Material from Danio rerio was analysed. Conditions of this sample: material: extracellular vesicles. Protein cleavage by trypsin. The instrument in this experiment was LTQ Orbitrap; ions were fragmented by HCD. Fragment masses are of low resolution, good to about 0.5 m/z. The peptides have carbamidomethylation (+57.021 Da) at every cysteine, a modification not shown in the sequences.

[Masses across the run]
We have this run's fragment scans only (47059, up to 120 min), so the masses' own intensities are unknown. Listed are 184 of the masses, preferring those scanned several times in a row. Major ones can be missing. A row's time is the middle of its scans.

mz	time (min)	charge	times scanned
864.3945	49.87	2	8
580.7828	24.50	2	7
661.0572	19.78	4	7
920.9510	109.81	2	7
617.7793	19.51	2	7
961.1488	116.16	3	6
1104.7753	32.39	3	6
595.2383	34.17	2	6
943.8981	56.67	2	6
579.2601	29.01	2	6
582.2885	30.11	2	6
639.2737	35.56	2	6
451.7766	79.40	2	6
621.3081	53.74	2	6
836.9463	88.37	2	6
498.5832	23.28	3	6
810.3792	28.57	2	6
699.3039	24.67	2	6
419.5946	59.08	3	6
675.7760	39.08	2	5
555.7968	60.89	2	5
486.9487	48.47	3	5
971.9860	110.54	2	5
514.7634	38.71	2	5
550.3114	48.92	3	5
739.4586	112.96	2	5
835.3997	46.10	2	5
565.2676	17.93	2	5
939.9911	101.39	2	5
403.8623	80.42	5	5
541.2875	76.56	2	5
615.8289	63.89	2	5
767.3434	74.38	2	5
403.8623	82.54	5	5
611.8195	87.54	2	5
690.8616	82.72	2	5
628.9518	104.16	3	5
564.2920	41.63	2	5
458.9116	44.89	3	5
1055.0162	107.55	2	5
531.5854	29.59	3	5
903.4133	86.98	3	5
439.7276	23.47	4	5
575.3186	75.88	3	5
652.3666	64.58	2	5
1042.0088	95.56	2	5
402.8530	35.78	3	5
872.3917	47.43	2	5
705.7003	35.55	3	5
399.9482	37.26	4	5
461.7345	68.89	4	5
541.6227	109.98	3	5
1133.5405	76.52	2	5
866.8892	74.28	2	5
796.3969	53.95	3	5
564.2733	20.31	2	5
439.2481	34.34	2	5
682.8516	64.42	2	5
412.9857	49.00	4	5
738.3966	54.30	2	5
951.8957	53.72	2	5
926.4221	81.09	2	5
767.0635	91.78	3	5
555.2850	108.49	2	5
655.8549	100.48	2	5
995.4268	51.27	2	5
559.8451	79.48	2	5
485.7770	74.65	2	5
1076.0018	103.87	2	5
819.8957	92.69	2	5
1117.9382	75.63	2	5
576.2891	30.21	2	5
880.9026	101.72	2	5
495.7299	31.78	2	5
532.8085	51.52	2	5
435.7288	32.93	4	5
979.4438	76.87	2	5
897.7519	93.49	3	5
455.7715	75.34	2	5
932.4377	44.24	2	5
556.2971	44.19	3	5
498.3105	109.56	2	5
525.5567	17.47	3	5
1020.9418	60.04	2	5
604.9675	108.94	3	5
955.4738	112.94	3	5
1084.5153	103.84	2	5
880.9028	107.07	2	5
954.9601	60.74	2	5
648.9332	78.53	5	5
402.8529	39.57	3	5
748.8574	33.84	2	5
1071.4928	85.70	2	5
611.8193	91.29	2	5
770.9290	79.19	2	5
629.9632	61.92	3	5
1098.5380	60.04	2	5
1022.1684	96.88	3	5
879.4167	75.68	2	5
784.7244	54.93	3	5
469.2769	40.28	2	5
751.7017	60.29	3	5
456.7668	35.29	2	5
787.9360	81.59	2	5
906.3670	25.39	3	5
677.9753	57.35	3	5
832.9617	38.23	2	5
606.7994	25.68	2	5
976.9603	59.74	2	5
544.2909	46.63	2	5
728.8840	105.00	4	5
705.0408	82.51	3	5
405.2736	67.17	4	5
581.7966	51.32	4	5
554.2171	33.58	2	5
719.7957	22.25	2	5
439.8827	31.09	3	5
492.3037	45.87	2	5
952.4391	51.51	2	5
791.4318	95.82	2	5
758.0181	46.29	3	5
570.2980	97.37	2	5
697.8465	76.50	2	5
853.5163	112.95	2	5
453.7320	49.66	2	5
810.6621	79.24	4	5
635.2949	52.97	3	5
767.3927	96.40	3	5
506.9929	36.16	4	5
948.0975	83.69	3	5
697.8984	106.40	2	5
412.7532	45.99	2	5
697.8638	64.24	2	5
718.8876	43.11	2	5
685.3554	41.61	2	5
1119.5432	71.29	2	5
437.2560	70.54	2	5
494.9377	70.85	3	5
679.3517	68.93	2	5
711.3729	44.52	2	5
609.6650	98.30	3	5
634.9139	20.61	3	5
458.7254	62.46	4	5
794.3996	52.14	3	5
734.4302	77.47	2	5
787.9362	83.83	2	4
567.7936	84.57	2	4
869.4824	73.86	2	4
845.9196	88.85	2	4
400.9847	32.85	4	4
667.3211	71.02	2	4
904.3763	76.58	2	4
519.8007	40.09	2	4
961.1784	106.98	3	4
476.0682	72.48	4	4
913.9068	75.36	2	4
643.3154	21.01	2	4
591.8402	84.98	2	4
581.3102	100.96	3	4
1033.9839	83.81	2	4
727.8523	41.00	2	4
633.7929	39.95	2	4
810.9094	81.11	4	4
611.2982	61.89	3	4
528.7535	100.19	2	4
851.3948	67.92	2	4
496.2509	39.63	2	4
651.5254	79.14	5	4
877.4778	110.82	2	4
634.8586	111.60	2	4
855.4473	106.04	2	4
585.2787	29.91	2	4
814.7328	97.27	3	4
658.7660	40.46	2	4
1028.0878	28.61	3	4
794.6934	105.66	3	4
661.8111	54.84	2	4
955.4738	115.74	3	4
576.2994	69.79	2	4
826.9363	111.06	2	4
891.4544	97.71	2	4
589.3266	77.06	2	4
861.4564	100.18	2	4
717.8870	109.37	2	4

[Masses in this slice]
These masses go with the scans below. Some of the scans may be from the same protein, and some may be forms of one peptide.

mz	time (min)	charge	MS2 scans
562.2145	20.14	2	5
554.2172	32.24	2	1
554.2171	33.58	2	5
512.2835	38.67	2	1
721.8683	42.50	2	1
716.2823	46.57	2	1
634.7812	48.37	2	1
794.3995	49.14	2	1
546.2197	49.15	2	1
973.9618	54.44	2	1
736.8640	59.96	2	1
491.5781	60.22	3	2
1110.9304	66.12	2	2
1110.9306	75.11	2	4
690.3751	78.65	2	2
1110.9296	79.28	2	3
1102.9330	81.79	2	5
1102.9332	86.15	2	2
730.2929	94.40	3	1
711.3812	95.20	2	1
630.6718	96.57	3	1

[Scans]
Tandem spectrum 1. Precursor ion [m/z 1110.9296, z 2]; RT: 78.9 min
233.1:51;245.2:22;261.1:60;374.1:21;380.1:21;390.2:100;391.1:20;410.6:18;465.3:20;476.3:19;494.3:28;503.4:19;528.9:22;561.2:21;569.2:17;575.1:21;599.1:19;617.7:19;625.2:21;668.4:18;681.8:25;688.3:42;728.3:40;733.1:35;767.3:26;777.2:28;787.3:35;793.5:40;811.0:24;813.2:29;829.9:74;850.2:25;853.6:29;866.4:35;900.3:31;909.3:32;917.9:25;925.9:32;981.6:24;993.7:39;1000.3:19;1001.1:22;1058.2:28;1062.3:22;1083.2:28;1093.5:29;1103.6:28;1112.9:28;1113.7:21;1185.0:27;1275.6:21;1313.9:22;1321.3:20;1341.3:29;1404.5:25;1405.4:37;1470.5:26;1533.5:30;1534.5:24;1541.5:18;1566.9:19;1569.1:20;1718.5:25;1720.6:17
Ranking:
1. M[+15.9949]IEINAECMNVCDMGM[+15.9949]DR (0.90)
2. M[+15.9949]IEINAECMNVCDM[+15.9949]GMDR (0.05)
Positional isomers that this scan does not fully resolve.
Fragment assignments under the best match:
mz,ion
233.1,a2
261.1,b2
390.2,b3
391.1,b3 iso1
494.3,y4
625.2,y5
688.3,b6
767.3,y12++
900.3,y7
1404.5,y11
1533.5,y12
1534.5,y12 iso1
1718.5,y14

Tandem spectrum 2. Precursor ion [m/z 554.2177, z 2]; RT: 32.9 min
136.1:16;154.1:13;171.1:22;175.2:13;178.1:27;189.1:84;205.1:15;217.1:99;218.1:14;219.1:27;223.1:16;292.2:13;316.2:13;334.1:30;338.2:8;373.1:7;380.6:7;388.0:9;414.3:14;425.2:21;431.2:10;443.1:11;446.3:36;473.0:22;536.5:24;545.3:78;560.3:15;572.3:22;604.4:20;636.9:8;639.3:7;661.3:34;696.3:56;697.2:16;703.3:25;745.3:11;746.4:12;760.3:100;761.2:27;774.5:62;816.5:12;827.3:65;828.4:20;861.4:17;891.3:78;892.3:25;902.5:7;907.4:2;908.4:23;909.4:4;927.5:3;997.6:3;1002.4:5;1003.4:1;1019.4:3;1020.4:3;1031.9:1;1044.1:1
Ranking:
1. SEMGMM[+15.9949]SYR (0.95)
Fragment assignments:
mz,ion
136.1,immonium Y
175.2,y1
189.1,a2
217.1,b2
338.2,y2
380.6,y6++
425.2,y3
446.3,y7++
545.3,precursor-H2O++
572.3,y4
703.3,y5
760.3,y6
761.2,y6 iso1
891.3,y7
892.3,y7 iso1
1002.4,y8-H2O

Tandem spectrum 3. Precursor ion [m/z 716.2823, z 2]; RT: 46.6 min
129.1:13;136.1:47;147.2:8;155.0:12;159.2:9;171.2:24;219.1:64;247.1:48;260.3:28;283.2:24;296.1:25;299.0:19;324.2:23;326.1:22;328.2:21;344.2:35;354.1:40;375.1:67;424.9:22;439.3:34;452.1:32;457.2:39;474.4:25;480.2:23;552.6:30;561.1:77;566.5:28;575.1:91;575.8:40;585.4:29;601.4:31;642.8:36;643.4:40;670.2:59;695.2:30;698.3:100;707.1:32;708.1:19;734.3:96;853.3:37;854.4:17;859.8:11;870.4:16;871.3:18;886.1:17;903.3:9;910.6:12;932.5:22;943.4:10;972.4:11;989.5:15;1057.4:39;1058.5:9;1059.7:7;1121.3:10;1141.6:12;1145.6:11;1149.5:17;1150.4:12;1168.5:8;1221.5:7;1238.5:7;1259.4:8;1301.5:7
Ranking:
1. DMQWHPHGCYT (0.99)
Fragment assignments:
mz,ion
136.1,immonium Y
159.2,immonium W
219.1,a2
247.1,b2
283.2,y2
375.1,b3
561.1,b4
698.3,b5
707.1,precursor-H2O++
734.3,y6
871.3,y7
932.5,b7
972.4,b8-NH3
989.5,b8
1057.4,y8
1058.5,y8 iso1
1149.5,b9
1150.4,b9 iso1
1168.5,y9-NH3

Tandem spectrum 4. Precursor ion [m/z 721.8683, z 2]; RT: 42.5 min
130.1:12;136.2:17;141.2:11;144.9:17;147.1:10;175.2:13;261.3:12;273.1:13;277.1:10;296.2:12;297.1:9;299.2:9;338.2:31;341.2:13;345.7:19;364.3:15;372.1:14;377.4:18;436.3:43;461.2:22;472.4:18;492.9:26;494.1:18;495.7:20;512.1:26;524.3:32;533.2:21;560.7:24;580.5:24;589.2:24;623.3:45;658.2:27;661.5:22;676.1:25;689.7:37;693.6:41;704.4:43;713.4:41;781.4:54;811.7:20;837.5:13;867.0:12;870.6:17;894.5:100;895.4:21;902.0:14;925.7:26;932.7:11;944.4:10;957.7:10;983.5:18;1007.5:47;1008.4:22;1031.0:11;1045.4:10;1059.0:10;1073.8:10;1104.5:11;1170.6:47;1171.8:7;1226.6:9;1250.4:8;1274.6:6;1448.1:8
Ranking:
1. GSQYLLEKGEYR (0.99)
Fragment assignments:
mz,ion
136.2,immonium Y
144.9,b2
175.2,y1
273.1,b3
338.2,y2
436.3,b4
524.3,y4
693.6,y11++
781.4,y6
894.5,y7
895.4,y7 iso1
1007.5,y8
1008.4,y8 iso1
1170.6,y9
1171.8,y9 iso1

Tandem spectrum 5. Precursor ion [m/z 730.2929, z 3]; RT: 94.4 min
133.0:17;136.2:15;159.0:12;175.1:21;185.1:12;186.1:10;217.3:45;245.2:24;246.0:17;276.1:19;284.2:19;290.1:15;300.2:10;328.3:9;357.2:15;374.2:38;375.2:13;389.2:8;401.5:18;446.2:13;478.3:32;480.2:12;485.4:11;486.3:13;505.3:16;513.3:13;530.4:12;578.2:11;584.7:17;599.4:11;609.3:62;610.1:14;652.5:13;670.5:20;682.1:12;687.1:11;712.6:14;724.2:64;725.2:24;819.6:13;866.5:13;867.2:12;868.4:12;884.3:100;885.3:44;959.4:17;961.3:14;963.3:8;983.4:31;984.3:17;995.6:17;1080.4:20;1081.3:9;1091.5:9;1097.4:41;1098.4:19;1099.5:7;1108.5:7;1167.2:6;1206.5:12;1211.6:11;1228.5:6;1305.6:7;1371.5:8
Ranking:
1. MIEINAECMNVCDMGMDR (0.99)
Fragment assignments:
mz,ion
175.1,y1
217.3,a2
245.2,b2
290.1,y2
374.2,b3
375.2,b3 iso1
478.3,y4
609.3,y5
724.2,y6
725.2,y6 iso1
884.3,y7
885.3,y7 iso1
961.3,b8
983.4,y8
984.3,y8 iso1
1080.4,y9-NH3
1081.3,y9-NH3 iso1
1097.4,y9
1098.4,y9 iso1
1206.5,b10
1228.5,y10
1305.6,b11
1371.5,y11-NH3

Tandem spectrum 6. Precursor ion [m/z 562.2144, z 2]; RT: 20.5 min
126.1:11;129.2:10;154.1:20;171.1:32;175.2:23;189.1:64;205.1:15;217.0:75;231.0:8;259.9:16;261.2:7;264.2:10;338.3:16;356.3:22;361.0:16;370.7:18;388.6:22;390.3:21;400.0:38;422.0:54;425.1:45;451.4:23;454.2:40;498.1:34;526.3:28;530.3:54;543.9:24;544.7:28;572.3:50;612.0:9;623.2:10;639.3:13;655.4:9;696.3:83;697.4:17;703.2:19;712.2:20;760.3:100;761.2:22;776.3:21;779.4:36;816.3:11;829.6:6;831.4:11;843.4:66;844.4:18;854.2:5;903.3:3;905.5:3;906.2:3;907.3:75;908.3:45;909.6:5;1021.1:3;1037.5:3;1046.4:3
Compared with scan 2, the neutral mass is about 15.99 Da heavier. Recurring here: scan 2's b2, y1, y2, y3, y4, y5 and y6. Moved by the same mass, divided by the ion's charge: scan 2's y7 to 907.3, y7++ to 454.2.
Ranking:
1. SEM[+15.9949]GMM[+15.9949]SYR (0.85)
2. SEMGM[+15.9949]M[+15.9949]SYR (0.10)
Positional isomers that this scan does not fully resolve.
Fragment assignments under the best match:
mz,ion
175.2,y1
189.1,a2
217.0,b2
338.3,y2
425.1,y3
454.2,y7++
572.3,y4
703.2,y5
760.3,y6
761.2,y6 iso1
907.3,y7
908.3,y7 iso1

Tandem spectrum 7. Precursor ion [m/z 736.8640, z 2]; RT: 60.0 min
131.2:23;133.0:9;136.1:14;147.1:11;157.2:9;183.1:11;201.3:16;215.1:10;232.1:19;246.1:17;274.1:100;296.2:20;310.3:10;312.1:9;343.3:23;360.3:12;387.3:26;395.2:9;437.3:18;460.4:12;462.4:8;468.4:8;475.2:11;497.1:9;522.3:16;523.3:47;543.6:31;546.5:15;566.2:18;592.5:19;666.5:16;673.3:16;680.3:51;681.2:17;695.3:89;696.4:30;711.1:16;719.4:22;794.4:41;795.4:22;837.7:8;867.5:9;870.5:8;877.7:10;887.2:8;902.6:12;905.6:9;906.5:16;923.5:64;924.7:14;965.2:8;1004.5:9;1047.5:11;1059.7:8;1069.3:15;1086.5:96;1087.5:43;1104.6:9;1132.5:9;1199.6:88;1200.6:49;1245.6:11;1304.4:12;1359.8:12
Ranking:
1. ICLYEVGDYKGR (0.99)
Fragment assignments:
mz,ion
136.1,immonium Y
215.1,y2-NH3
232.1,y2
246.1,a2
274.1,b2
343.3,y3-NH3
360.3,y3
387.3,b3
462.4,y8++
522.3,a4
523.3,y4
543.6,y9++
680.3,y11++
695.3,y6
696.4,y6 iso1
794.4,y7
795.4,y7 iso1
923.5,y8
924.7,y8 iso1
1086.5,y9
1087.5,y9 iso1
1199.6,y10
1200.6,y10 iso1
1359.8,y11

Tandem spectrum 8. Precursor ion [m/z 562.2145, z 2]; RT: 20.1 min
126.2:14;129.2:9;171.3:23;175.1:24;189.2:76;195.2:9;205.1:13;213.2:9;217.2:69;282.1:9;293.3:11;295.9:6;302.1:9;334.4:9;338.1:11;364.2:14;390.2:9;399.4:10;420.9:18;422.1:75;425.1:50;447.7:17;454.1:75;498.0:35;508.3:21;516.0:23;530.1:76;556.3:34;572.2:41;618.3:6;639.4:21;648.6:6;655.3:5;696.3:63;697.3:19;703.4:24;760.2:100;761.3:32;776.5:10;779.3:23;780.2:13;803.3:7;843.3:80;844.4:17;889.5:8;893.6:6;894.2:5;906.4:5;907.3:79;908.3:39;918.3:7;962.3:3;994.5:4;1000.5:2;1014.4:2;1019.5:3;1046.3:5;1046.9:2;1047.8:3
Same precursor as scan 6 and at about the same time. Recurring here: scan 6's y1, y2, y3, y4, y5, y6, y7 and y7++.
Ranking:
1. SEM[+15.9949]GMM[+15.9949]SYR (0.75)
2. SEM[+15.9949]GM[+15.9949]MSYR (0.20)
Positional isomers that this scan does not fully resolve.
Fragment assignments under the best match:
mz,ion
175.1,y1
189.2,a2
217.2,b2
338.1,y2
364.2,b3
420.9,b4
425.1,y3
454.1,y7++
572.2,y4
703.4,y5
760.2,y6
761.3,y6 iso1
889.5,y7-H2O
907.3,y7
908.3,y7 iso1
1019.5,y8-NH3

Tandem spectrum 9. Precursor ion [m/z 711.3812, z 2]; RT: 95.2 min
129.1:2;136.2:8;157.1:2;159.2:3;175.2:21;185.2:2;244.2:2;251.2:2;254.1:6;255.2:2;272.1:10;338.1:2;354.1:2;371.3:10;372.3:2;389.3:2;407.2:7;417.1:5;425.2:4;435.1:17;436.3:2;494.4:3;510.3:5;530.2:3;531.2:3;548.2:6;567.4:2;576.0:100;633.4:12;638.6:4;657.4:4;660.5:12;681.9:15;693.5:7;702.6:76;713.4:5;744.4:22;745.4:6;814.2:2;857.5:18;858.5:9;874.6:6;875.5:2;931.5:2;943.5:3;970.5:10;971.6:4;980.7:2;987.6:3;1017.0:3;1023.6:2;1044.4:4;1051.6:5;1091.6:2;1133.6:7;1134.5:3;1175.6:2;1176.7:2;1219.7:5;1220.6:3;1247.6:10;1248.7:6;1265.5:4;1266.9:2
Ranking:
1. [+42.0106]-NDYLLSFRPVR (0.85)
Fragment assignments:
mz,ion
129.1,a1
136.2,immonium Y
175.2,y1
244.2,a2
254.1,b2-H2O
272.1,b2
371.3,y3
372.3,y3 iso1
407.2,a3
417.1,b3-H2O
435.1,b3
436.3,b3 iso1
494.4,y8++
510.3,y4-NH3
530.2,b4-H2O
548.2,b4
576.0,y9++
633.4,y10++ or a5
657.4,y5-NH3
702.6,precursor-H2O++
744.4,y6-NH3
745.4,y6-NH3 iso1
857.5,y7-NH3
858.5,y7-NH3 iso1
874.6,y7
875.5,y7 iso1
970.5,y8-NH3
971.6,y8-NH3 iso1
987.6,y8
1051.6,b8
1133.6,y9-NH3
1134.5,y9-NH3 iso1
1219.7,a10
1247.6,b10

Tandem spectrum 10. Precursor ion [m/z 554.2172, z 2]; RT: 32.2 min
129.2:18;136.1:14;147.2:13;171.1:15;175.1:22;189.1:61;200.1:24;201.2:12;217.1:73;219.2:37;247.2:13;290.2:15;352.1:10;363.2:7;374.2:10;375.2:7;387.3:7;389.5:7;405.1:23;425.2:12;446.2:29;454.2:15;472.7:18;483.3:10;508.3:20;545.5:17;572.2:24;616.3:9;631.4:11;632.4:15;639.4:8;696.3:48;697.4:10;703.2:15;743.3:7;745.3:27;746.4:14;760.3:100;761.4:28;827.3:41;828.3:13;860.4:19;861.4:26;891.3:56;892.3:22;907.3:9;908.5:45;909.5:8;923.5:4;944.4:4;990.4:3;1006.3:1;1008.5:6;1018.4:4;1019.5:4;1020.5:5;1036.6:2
The same precursor as scan 2. Shared peaks include scan 2's b2, y1, y3, y4, y5, y6, y7 and y7++.
Ranking:
1. SEMGMM[+15.9949]SYR (0.98)
Fragment assignments:
mz,ion
136.1,immonium Y
175.1,y1
189.1,a2
217.1,b2
352.1,y5++
387.3,b4-H2O
405.1,b4
425.2,y3
446.2,y7++
545.5,precursor-H2O++
572.2,y4
703.2,y5
743.3,y6-NH3
760.3,y6
761.4,y6 iso1
891.3,y7
892.3,y7 iso1
1020.5,y8

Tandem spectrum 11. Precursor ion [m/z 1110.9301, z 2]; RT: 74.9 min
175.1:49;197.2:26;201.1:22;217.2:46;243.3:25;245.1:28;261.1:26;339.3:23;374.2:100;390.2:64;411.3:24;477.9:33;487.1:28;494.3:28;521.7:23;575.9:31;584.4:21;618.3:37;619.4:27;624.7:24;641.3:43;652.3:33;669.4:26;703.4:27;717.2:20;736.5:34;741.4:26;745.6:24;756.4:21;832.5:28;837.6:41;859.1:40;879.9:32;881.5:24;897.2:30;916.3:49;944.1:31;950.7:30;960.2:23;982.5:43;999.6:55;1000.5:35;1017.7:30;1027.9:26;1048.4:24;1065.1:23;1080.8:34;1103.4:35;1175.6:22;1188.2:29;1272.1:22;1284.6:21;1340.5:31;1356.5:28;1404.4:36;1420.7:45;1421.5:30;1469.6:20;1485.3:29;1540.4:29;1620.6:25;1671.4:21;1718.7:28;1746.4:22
Compared with scan 5, this peptide measures about 31.99 Da heavier. Recurring here: that scan's b2, b3 and y1. Moved by the same mass: that scan's y5 to 641.3, y6 to 756.4, y7 to 916.3.
Ranking:
1. MIEINAECMNVCDM[+15.9949]GM[+15.9949]DR (0.99)
Fragment assignments:
mz,ion
175.1,y1
217.2,a2
245.1,b2
374.2,b3
494.3,y4
584.4,b5-NH3
641.3,y5
756.4,y6
916.3,y7
1420.7,y11
1421.5,y11 iso1
1620.6,y13

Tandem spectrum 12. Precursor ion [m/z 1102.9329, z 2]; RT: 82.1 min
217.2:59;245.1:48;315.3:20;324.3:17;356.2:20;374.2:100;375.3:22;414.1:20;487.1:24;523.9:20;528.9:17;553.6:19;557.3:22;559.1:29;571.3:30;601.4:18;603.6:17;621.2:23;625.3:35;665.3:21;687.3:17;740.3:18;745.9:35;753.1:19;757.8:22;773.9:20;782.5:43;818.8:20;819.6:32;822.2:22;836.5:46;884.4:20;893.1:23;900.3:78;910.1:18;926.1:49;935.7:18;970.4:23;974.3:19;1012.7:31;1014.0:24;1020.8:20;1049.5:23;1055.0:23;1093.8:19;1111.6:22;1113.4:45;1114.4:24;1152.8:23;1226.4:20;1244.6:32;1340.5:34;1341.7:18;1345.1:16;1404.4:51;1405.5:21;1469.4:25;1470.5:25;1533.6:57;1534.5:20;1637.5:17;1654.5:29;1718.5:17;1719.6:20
Against scan 1, the neutral mass is about 15.99 Da lighter. Shared peaks include that scan's y5, y7, y11, y12 and y14. Shifted by that mass: scan 1's b2 to 245.1, b3 to 374.2.
Ranking:
1. MIEINAECMNVCDMGM[+15.9949]DR (0.55)
2. MIEINAECMNVCDM[+15.9949]GMDR (0.45)
Positional isomers that this scan does not fully resolve.
Fragment assignments under the best match:
mz,ion
217.2,a2
245.1,b2
356.2,b3-H2O
374.2,b3
375.3,b3 iso1
557.3,y9++
601.4,b5
625.3,y5
740.3,y6
900.3,y7
1093.8,precursor-H2O++
1113.4,y9
1114.4,y9 iso1
1226.4,y10-H2O
1244.6,y10
1404.4,y11
1405.5,y11 iso1
1533.6,y12
1534.5,y12 iso1
1718.5,y14
1719.6,y14 iso1

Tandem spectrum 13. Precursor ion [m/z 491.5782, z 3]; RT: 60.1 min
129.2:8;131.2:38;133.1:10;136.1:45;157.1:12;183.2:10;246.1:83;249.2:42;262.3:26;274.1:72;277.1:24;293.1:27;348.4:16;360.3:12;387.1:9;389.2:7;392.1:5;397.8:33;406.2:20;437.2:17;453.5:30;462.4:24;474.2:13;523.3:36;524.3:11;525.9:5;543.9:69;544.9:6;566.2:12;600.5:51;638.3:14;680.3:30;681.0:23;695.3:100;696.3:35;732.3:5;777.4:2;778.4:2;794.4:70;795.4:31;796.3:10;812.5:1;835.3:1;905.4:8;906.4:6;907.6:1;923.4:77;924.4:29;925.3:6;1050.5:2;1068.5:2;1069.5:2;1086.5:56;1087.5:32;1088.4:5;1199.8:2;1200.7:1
The same neutral mass as scan 7, in a different charge state and at about the same time. Recurring here: that scan's y4, y6, y7, y8, y8++, y9, y9++ and y11++.
Ranking:
1. ICLYEVGDYKGR (0.99)
Fragment assignments:
mz,ion
136.1,immonium Y
157.1,y1-H2O
246.1,a2
262.3,y4++
274.1,b2
348.4,y6++
360.3,y3
387.1,b3
397.8,y7++
462.4,y8++
523.3,y4
524.3,y4 iso1
543.9,y9++
600.5,y10++
638.3,y5
680.3,y11++
695.3,y6
696.3,y6 iso1
777.4,y7-NH3
778.4,b6
794.4,y7
795.4,y7 iso1
835.3,b7
905.4,y8-H2O
923.4,y8
924.4,y8 iso1
1086.5,y9
1087.5,y9 iso1

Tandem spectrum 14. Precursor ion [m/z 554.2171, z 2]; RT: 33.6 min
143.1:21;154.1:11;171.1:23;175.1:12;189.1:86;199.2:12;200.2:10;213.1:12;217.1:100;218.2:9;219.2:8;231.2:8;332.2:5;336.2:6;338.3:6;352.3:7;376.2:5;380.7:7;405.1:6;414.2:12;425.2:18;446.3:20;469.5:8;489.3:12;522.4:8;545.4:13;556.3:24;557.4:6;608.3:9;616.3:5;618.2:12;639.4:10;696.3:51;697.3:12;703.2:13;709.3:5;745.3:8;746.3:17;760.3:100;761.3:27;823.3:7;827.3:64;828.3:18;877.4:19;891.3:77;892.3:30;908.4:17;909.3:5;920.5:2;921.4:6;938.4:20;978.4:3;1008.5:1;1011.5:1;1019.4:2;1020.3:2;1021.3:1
Same precursor as scan 10. A modification may sit on another residue here, which would move the fragments between the two sites. The peaks in common include that scan's b4, y1, y3, y5, y5++, y6, y7 and y7++.
Ranking:
1. SEMGM[+15.9949]MSYR (0.95)
Fragment assignments:
mz,ion
175.1,y1
189.1,a2
217.1,b2
338.3,y2
352.3,y5++
380.7,y6++
405.1,b4
425.2,y3
446.3,y7++
545.4,precursor-H2O++
556.3,y4
557.4,y4 iso1
703.2,y5
760.3,y6
761.3,y6 iso1
891.3,y7
892.3,y7 iso1

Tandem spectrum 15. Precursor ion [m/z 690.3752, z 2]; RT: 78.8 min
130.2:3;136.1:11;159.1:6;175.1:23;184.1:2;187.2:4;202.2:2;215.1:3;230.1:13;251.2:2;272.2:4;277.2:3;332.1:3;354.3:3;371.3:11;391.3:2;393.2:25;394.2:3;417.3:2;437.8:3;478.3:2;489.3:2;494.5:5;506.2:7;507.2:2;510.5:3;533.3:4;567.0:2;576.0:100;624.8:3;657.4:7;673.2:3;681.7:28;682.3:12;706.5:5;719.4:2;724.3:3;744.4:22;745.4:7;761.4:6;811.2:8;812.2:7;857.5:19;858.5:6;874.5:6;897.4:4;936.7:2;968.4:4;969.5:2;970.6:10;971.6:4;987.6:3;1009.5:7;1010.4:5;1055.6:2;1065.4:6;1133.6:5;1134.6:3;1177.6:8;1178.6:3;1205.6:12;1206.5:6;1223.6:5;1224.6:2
Against scan 9, the neutral mass is about 42.01 Da lighter. The peaks in common include that scan's y1, y3, y7, y8, y8++ and y9++. Shifted by that mass: that scan's b2 to 230.1, b3 to 393.2, b4 to 506.2, b8 to 1009.5, b10 to 1205.6.
Ranking:
1. NDYLLSFRPVR (0.99)
Fragment assignments:
mz,ion
136.1,immonium Y
175.1,y1
202.2,a2
230.1,b2
371.3,y3
393.2,b3
394.2,b3 iso1
437.8,y7++
478.3,a4
494.5,y8++
506.2,b4
507.2,b4 iso1
576.0,y9++
657.4,y5-NH3
681.7,precursor-H2O++
682.3,precursor-NH3++
744.4,y6-NH3
745.4,y6-NH3 iso1
761.4,y6
857.5,y7-NH3
858.5,y7-NH3 iso1
874.5,y7
970.6,y8-NH3
971.6,y8-NH3 iso1
987.6,y8
1009.5,b8
1010.4,b8 iso1
1133.6,y9-NH3
1134.6,y9-NH3 iso1
1177.6,a10
1205.6,b10
1206.5,b10 iso1

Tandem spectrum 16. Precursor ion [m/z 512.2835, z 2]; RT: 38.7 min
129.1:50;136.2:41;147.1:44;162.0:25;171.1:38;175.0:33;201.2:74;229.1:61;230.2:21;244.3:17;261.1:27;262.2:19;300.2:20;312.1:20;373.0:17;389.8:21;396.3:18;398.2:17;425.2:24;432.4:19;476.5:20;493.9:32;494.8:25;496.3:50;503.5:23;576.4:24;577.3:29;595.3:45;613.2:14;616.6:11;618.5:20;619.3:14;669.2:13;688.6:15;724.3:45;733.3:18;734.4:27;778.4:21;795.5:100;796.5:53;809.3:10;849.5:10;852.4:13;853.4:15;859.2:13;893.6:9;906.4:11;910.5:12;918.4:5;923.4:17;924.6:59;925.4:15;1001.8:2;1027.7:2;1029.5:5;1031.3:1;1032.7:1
Ranking:
1. VEAEVAIHR (0.99)
Fragment assignments:
mz,ion
175.0,y1
201.2,a2
229.1,b2
300.2,b3
312.1,y2
398.2,y7++
425.2,y3
496.3,y4
503.5,precursor-H2O++
595.3,y5
724.3,y6
778.4,y7-NH3
795.5,y7
796.5,y7 iso1
849.5,b8
906.4,y8-H2O
924.6,y8
925.4,y8 iso1

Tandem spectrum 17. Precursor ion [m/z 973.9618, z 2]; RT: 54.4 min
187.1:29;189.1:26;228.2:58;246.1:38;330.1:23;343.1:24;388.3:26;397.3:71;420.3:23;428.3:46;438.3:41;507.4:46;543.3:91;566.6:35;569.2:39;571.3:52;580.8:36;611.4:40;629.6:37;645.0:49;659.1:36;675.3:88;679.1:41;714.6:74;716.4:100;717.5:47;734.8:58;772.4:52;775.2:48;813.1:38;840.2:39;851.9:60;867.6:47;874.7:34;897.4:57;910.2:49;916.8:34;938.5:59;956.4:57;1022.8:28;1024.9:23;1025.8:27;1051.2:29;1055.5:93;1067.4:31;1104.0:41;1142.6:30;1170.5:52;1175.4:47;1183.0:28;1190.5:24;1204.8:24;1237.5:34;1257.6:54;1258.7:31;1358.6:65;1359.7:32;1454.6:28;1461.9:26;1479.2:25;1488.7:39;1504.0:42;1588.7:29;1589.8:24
Ranking:
1. STGLTETSDSAASTLQYSK (0.99)
Fragment assignments:
mz,ion
189.1,b2
246.1,b3
397.3,y3
571.3,b6-H2O
897.4,y8
1055.5,y10
1170.5,y11
1190.5,b13-H2O
1257.6,y12
1258.7,y12 iso1
1358.6,y13
1359.7,y13 iso1
1588.7,y15
1589.8,y15 iso1

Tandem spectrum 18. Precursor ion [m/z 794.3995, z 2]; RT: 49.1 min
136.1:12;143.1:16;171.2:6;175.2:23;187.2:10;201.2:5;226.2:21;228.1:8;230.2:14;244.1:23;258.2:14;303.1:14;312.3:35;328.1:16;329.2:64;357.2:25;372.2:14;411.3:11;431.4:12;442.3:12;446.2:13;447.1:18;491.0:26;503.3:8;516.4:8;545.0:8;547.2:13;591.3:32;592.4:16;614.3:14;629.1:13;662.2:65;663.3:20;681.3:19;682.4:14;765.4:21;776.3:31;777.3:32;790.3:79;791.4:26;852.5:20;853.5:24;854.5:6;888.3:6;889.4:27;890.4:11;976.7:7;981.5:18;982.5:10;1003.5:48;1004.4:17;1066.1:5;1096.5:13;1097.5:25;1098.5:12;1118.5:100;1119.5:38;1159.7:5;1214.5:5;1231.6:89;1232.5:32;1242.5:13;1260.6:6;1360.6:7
Ranking:
1. VSGIIDNVQACQQR (0.99)
Fragment assignments:
mz,ion
175.2,y1
187.2,b2
226.2,b3-H2O
244.1,b3
303.1,y2
329.2,a4
357.2,b4
431.4,y3
442.3,a5
591.3,y4
592.4,y4 iso1
662.2,y5
663.3,y5 iso1
681.3,b7-H2O
790.3,y6
791.4,y6 iso1
889.4,y7
890.4,y7 iso1
1003.5,y8
1004.4,y8 iso1
1118.5,y9
1119.5,y9 iso1
1214.5,y10-NH3
1231.6,y10
1232.5,y10 iso1

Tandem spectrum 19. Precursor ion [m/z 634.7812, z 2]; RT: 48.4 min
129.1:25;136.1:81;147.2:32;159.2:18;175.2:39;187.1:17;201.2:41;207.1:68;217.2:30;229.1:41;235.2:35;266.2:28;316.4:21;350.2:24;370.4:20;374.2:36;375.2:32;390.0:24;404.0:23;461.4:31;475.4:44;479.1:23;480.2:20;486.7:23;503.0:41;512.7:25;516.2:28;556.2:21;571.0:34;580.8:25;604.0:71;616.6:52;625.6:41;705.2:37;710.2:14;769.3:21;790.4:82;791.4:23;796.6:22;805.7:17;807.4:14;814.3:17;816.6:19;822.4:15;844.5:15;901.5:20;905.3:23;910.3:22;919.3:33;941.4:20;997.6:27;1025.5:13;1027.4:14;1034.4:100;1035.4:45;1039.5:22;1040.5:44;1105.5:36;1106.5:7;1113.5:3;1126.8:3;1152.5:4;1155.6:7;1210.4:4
Ranking:
1. YADEWENSVR (0.99)
Fragment assignments:
mz,ion
159.2,immonium W
175.2,y1
207.1,a2
217.2,b2-H2O
235.2,b2
350.2,b3
475.4,y4
479.1,b4
604.0,y5
625.6,precursor-H2O++
790.4,y6
791.4,y6 iso1
901.5,y7-H2O
919.3,y7
1034.4,y8
1035.4,y8 iso1
1105.5,y9
1106.5,y9 iso1

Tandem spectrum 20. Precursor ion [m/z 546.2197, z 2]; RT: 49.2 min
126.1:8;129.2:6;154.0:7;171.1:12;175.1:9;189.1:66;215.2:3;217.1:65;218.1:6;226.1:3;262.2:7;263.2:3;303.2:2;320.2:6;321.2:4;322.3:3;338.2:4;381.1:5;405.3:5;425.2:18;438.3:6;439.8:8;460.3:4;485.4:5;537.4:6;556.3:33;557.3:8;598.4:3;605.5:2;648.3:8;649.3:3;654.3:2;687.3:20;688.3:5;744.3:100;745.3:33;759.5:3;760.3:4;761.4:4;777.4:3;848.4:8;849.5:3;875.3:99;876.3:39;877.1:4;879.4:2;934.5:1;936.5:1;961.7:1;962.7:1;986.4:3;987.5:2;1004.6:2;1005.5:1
Against scan 14, the neutral mass is about 15.99 Da lighter. Shared peaks include scan 14's b2, b4, y1, y2, y3 and y4. Shifted by that mass, divided by the ion's charge: scan 14's y5 to 687.3, y6 to 744.3, y7 to 875.3, y7++ to 438.3.
Ranking:
1. SEMGMMSYR (0.99)
Fragment assignments:
mz,ion
175.1,y1
189.1,a2
217.1,b2
338.2,y2
405.3,b4
425.2,y3
438.3,y7++
537.4,precursor-H2O++
556.3,y4
557.3,y4 iso1
687.3,y5
688.3,y5 iso1
744.3,y6
745.3,y6 iso1
875.3,y7
876.3,y7 iso1
986.4,y8-H2O

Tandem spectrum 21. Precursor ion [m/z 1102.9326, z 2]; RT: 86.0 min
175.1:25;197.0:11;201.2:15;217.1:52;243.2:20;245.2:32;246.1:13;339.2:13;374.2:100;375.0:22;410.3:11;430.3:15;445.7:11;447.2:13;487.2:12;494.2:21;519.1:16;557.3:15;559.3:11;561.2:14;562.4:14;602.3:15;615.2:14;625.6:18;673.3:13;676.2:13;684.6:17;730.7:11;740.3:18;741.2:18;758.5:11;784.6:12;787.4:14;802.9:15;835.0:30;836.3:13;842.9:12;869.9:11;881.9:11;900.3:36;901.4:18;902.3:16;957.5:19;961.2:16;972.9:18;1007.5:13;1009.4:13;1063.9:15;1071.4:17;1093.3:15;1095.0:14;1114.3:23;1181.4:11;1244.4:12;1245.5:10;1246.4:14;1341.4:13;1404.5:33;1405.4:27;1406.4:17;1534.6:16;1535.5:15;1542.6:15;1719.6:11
Compared with scan 1, this peptide measures about 15.99 Da lighter. The peaks in common include that scan's y4, y7 and y11. Moved by the same mass: that scan's b2 to 245.2, b3 to 374.2.
Ranking:
1. MIEINAECMNVCDMGM[+15.9949]DR (0.90)
2. MIEINAECMNVCDM[+15.9949]GMDR (0.05)
Positional isomers that this scan does not fully resolve.
Fragment assignments under the best match:
mz,ion
175.1,y1
217.1,a2
245.2,b2
374.2,b3
375.0,b3 iso1
487.2,b4
494.2,y4
557.3,y9++
740.3,y6
802.9,y13++
900.3,y7
901.4,y7 iso1
1244.4,y10
1245.5,y10 iso1
1404.5,y11
1405.4,y11 iso1

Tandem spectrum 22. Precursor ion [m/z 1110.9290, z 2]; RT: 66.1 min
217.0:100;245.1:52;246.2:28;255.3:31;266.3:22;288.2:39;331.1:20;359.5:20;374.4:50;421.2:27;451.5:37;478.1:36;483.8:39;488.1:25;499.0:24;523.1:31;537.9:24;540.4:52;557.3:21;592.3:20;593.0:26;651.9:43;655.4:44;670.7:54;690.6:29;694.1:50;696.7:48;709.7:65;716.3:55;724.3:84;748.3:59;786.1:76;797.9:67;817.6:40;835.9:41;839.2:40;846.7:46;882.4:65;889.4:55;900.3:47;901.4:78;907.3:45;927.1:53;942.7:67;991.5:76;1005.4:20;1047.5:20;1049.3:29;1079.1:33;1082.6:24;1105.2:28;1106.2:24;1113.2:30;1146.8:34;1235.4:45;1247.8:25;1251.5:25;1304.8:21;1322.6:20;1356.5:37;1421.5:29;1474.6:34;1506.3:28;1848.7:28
Against scan 21, the neutral mass is about 15.99 Da heavier. The peaks in common include scan 21's b2, b3, y7 and y9++.
Ranking:
1. MIEINAECM[+15.9949]NVCDM[+15.9949]GMDR (0.85)
Fragment assignments:
mz,ion
217.0,a2
245.1,b2
374.4,b3
421.2,y3
478.1,y4
557.3,y9++
655.4,b6-NH3
900.3,y7
1113.2,y9

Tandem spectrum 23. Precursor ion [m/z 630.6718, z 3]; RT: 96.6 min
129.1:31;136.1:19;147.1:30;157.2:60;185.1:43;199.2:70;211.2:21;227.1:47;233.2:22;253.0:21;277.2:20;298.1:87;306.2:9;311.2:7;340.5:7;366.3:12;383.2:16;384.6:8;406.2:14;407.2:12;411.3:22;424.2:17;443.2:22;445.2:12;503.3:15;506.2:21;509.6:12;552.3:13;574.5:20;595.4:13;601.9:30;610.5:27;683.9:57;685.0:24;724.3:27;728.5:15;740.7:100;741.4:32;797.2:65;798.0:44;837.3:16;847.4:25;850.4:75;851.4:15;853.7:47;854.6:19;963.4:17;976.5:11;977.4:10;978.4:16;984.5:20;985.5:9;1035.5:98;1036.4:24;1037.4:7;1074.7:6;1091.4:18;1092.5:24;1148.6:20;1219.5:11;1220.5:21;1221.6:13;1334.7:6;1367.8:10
Ranking:
1. SPLIIFKDCELENAIK (0.99)
Fragment assignments:
mz,ion
129.1,y1-H2O
147.1,y1
157.2,a2
185.1,b2
298.1,b3
383.2,a4
411.3,b4
445.2,y4
506.2,b5-H2O
574.5,y5
610.5,y10++
683.9,y11++
740.7,y12++
797.2,y13++
853.7,y14++
976.5,y8
1074.7,b9
1091.4,y9
1219.5,y10

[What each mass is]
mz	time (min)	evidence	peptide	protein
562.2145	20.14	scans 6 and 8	SEM[+15.9949]GMM[+15.9949]SYR (site uncertain)	crybb1l1
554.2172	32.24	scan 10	SEMGMM[+15.9949]SYR	crybb1l1
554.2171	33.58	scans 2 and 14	SEMGM[+15.9949]MSYR	crybb1l1
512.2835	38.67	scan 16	VEAEVAIHR	rps20
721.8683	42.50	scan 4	GSQYLLEKGEYR	crybb1l1
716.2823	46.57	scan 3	DMQWHPHGCYT	crybb1l1
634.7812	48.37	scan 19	YADEWENSVR	iars1
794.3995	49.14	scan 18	VSGIIDNVQACQQR	cavin4b
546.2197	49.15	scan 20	SEMGMMSYR	crybb1l1
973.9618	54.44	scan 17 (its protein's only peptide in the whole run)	STGLTETSDSAASTLQYSK	si:ch73-233f7.7 (rests on one peptide)
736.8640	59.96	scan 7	ICLYEVGDYKGR	crybb1l1
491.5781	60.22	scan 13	ICLYEVGDYKGR	crybb1l1
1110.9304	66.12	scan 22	MIEINAECM[+15.9949]NVCDM[+15.9949]GMDR	crybb1l1
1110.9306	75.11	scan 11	MIEINAECMNVCDM[+15.9949]GM[+15.9949]DR	crybb1l1
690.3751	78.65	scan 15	NDYLLSFRPVR	crybb1l1
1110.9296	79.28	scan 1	M[+15.9949]IEINAECMNVCDMGM[+15.9949]DR (site uncertain)	crybb1l1
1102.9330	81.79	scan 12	MIEINAECMNVCDMGM[+15.9949]DR (site uncertain)	crybb1l1
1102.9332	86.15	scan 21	MIEINAECMNVCDMGM[+15.9949]DR (site uncertain)	crybb1l1
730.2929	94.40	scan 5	MIEINAECMNVCDMGMDR	crybb1l1
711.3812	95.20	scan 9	[+42.0106]-NDYLLSFRPVR	crybb1l1
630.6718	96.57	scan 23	SPLIIFKDCELENAIK	aldh9a1a

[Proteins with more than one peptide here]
- Scans 1, 2, 3, 4, 5, 6, 7, 8, 9, 10, 11, 12, 13, 14, 15, 20, 21 and 22: 6 peptides of Beta-crystallin B1 (crybb1l1, E7F8M1). These scans cover residues 23-31, 44-61, 104-114, 122-133, 174-185 and 205-215 of its 219 residues.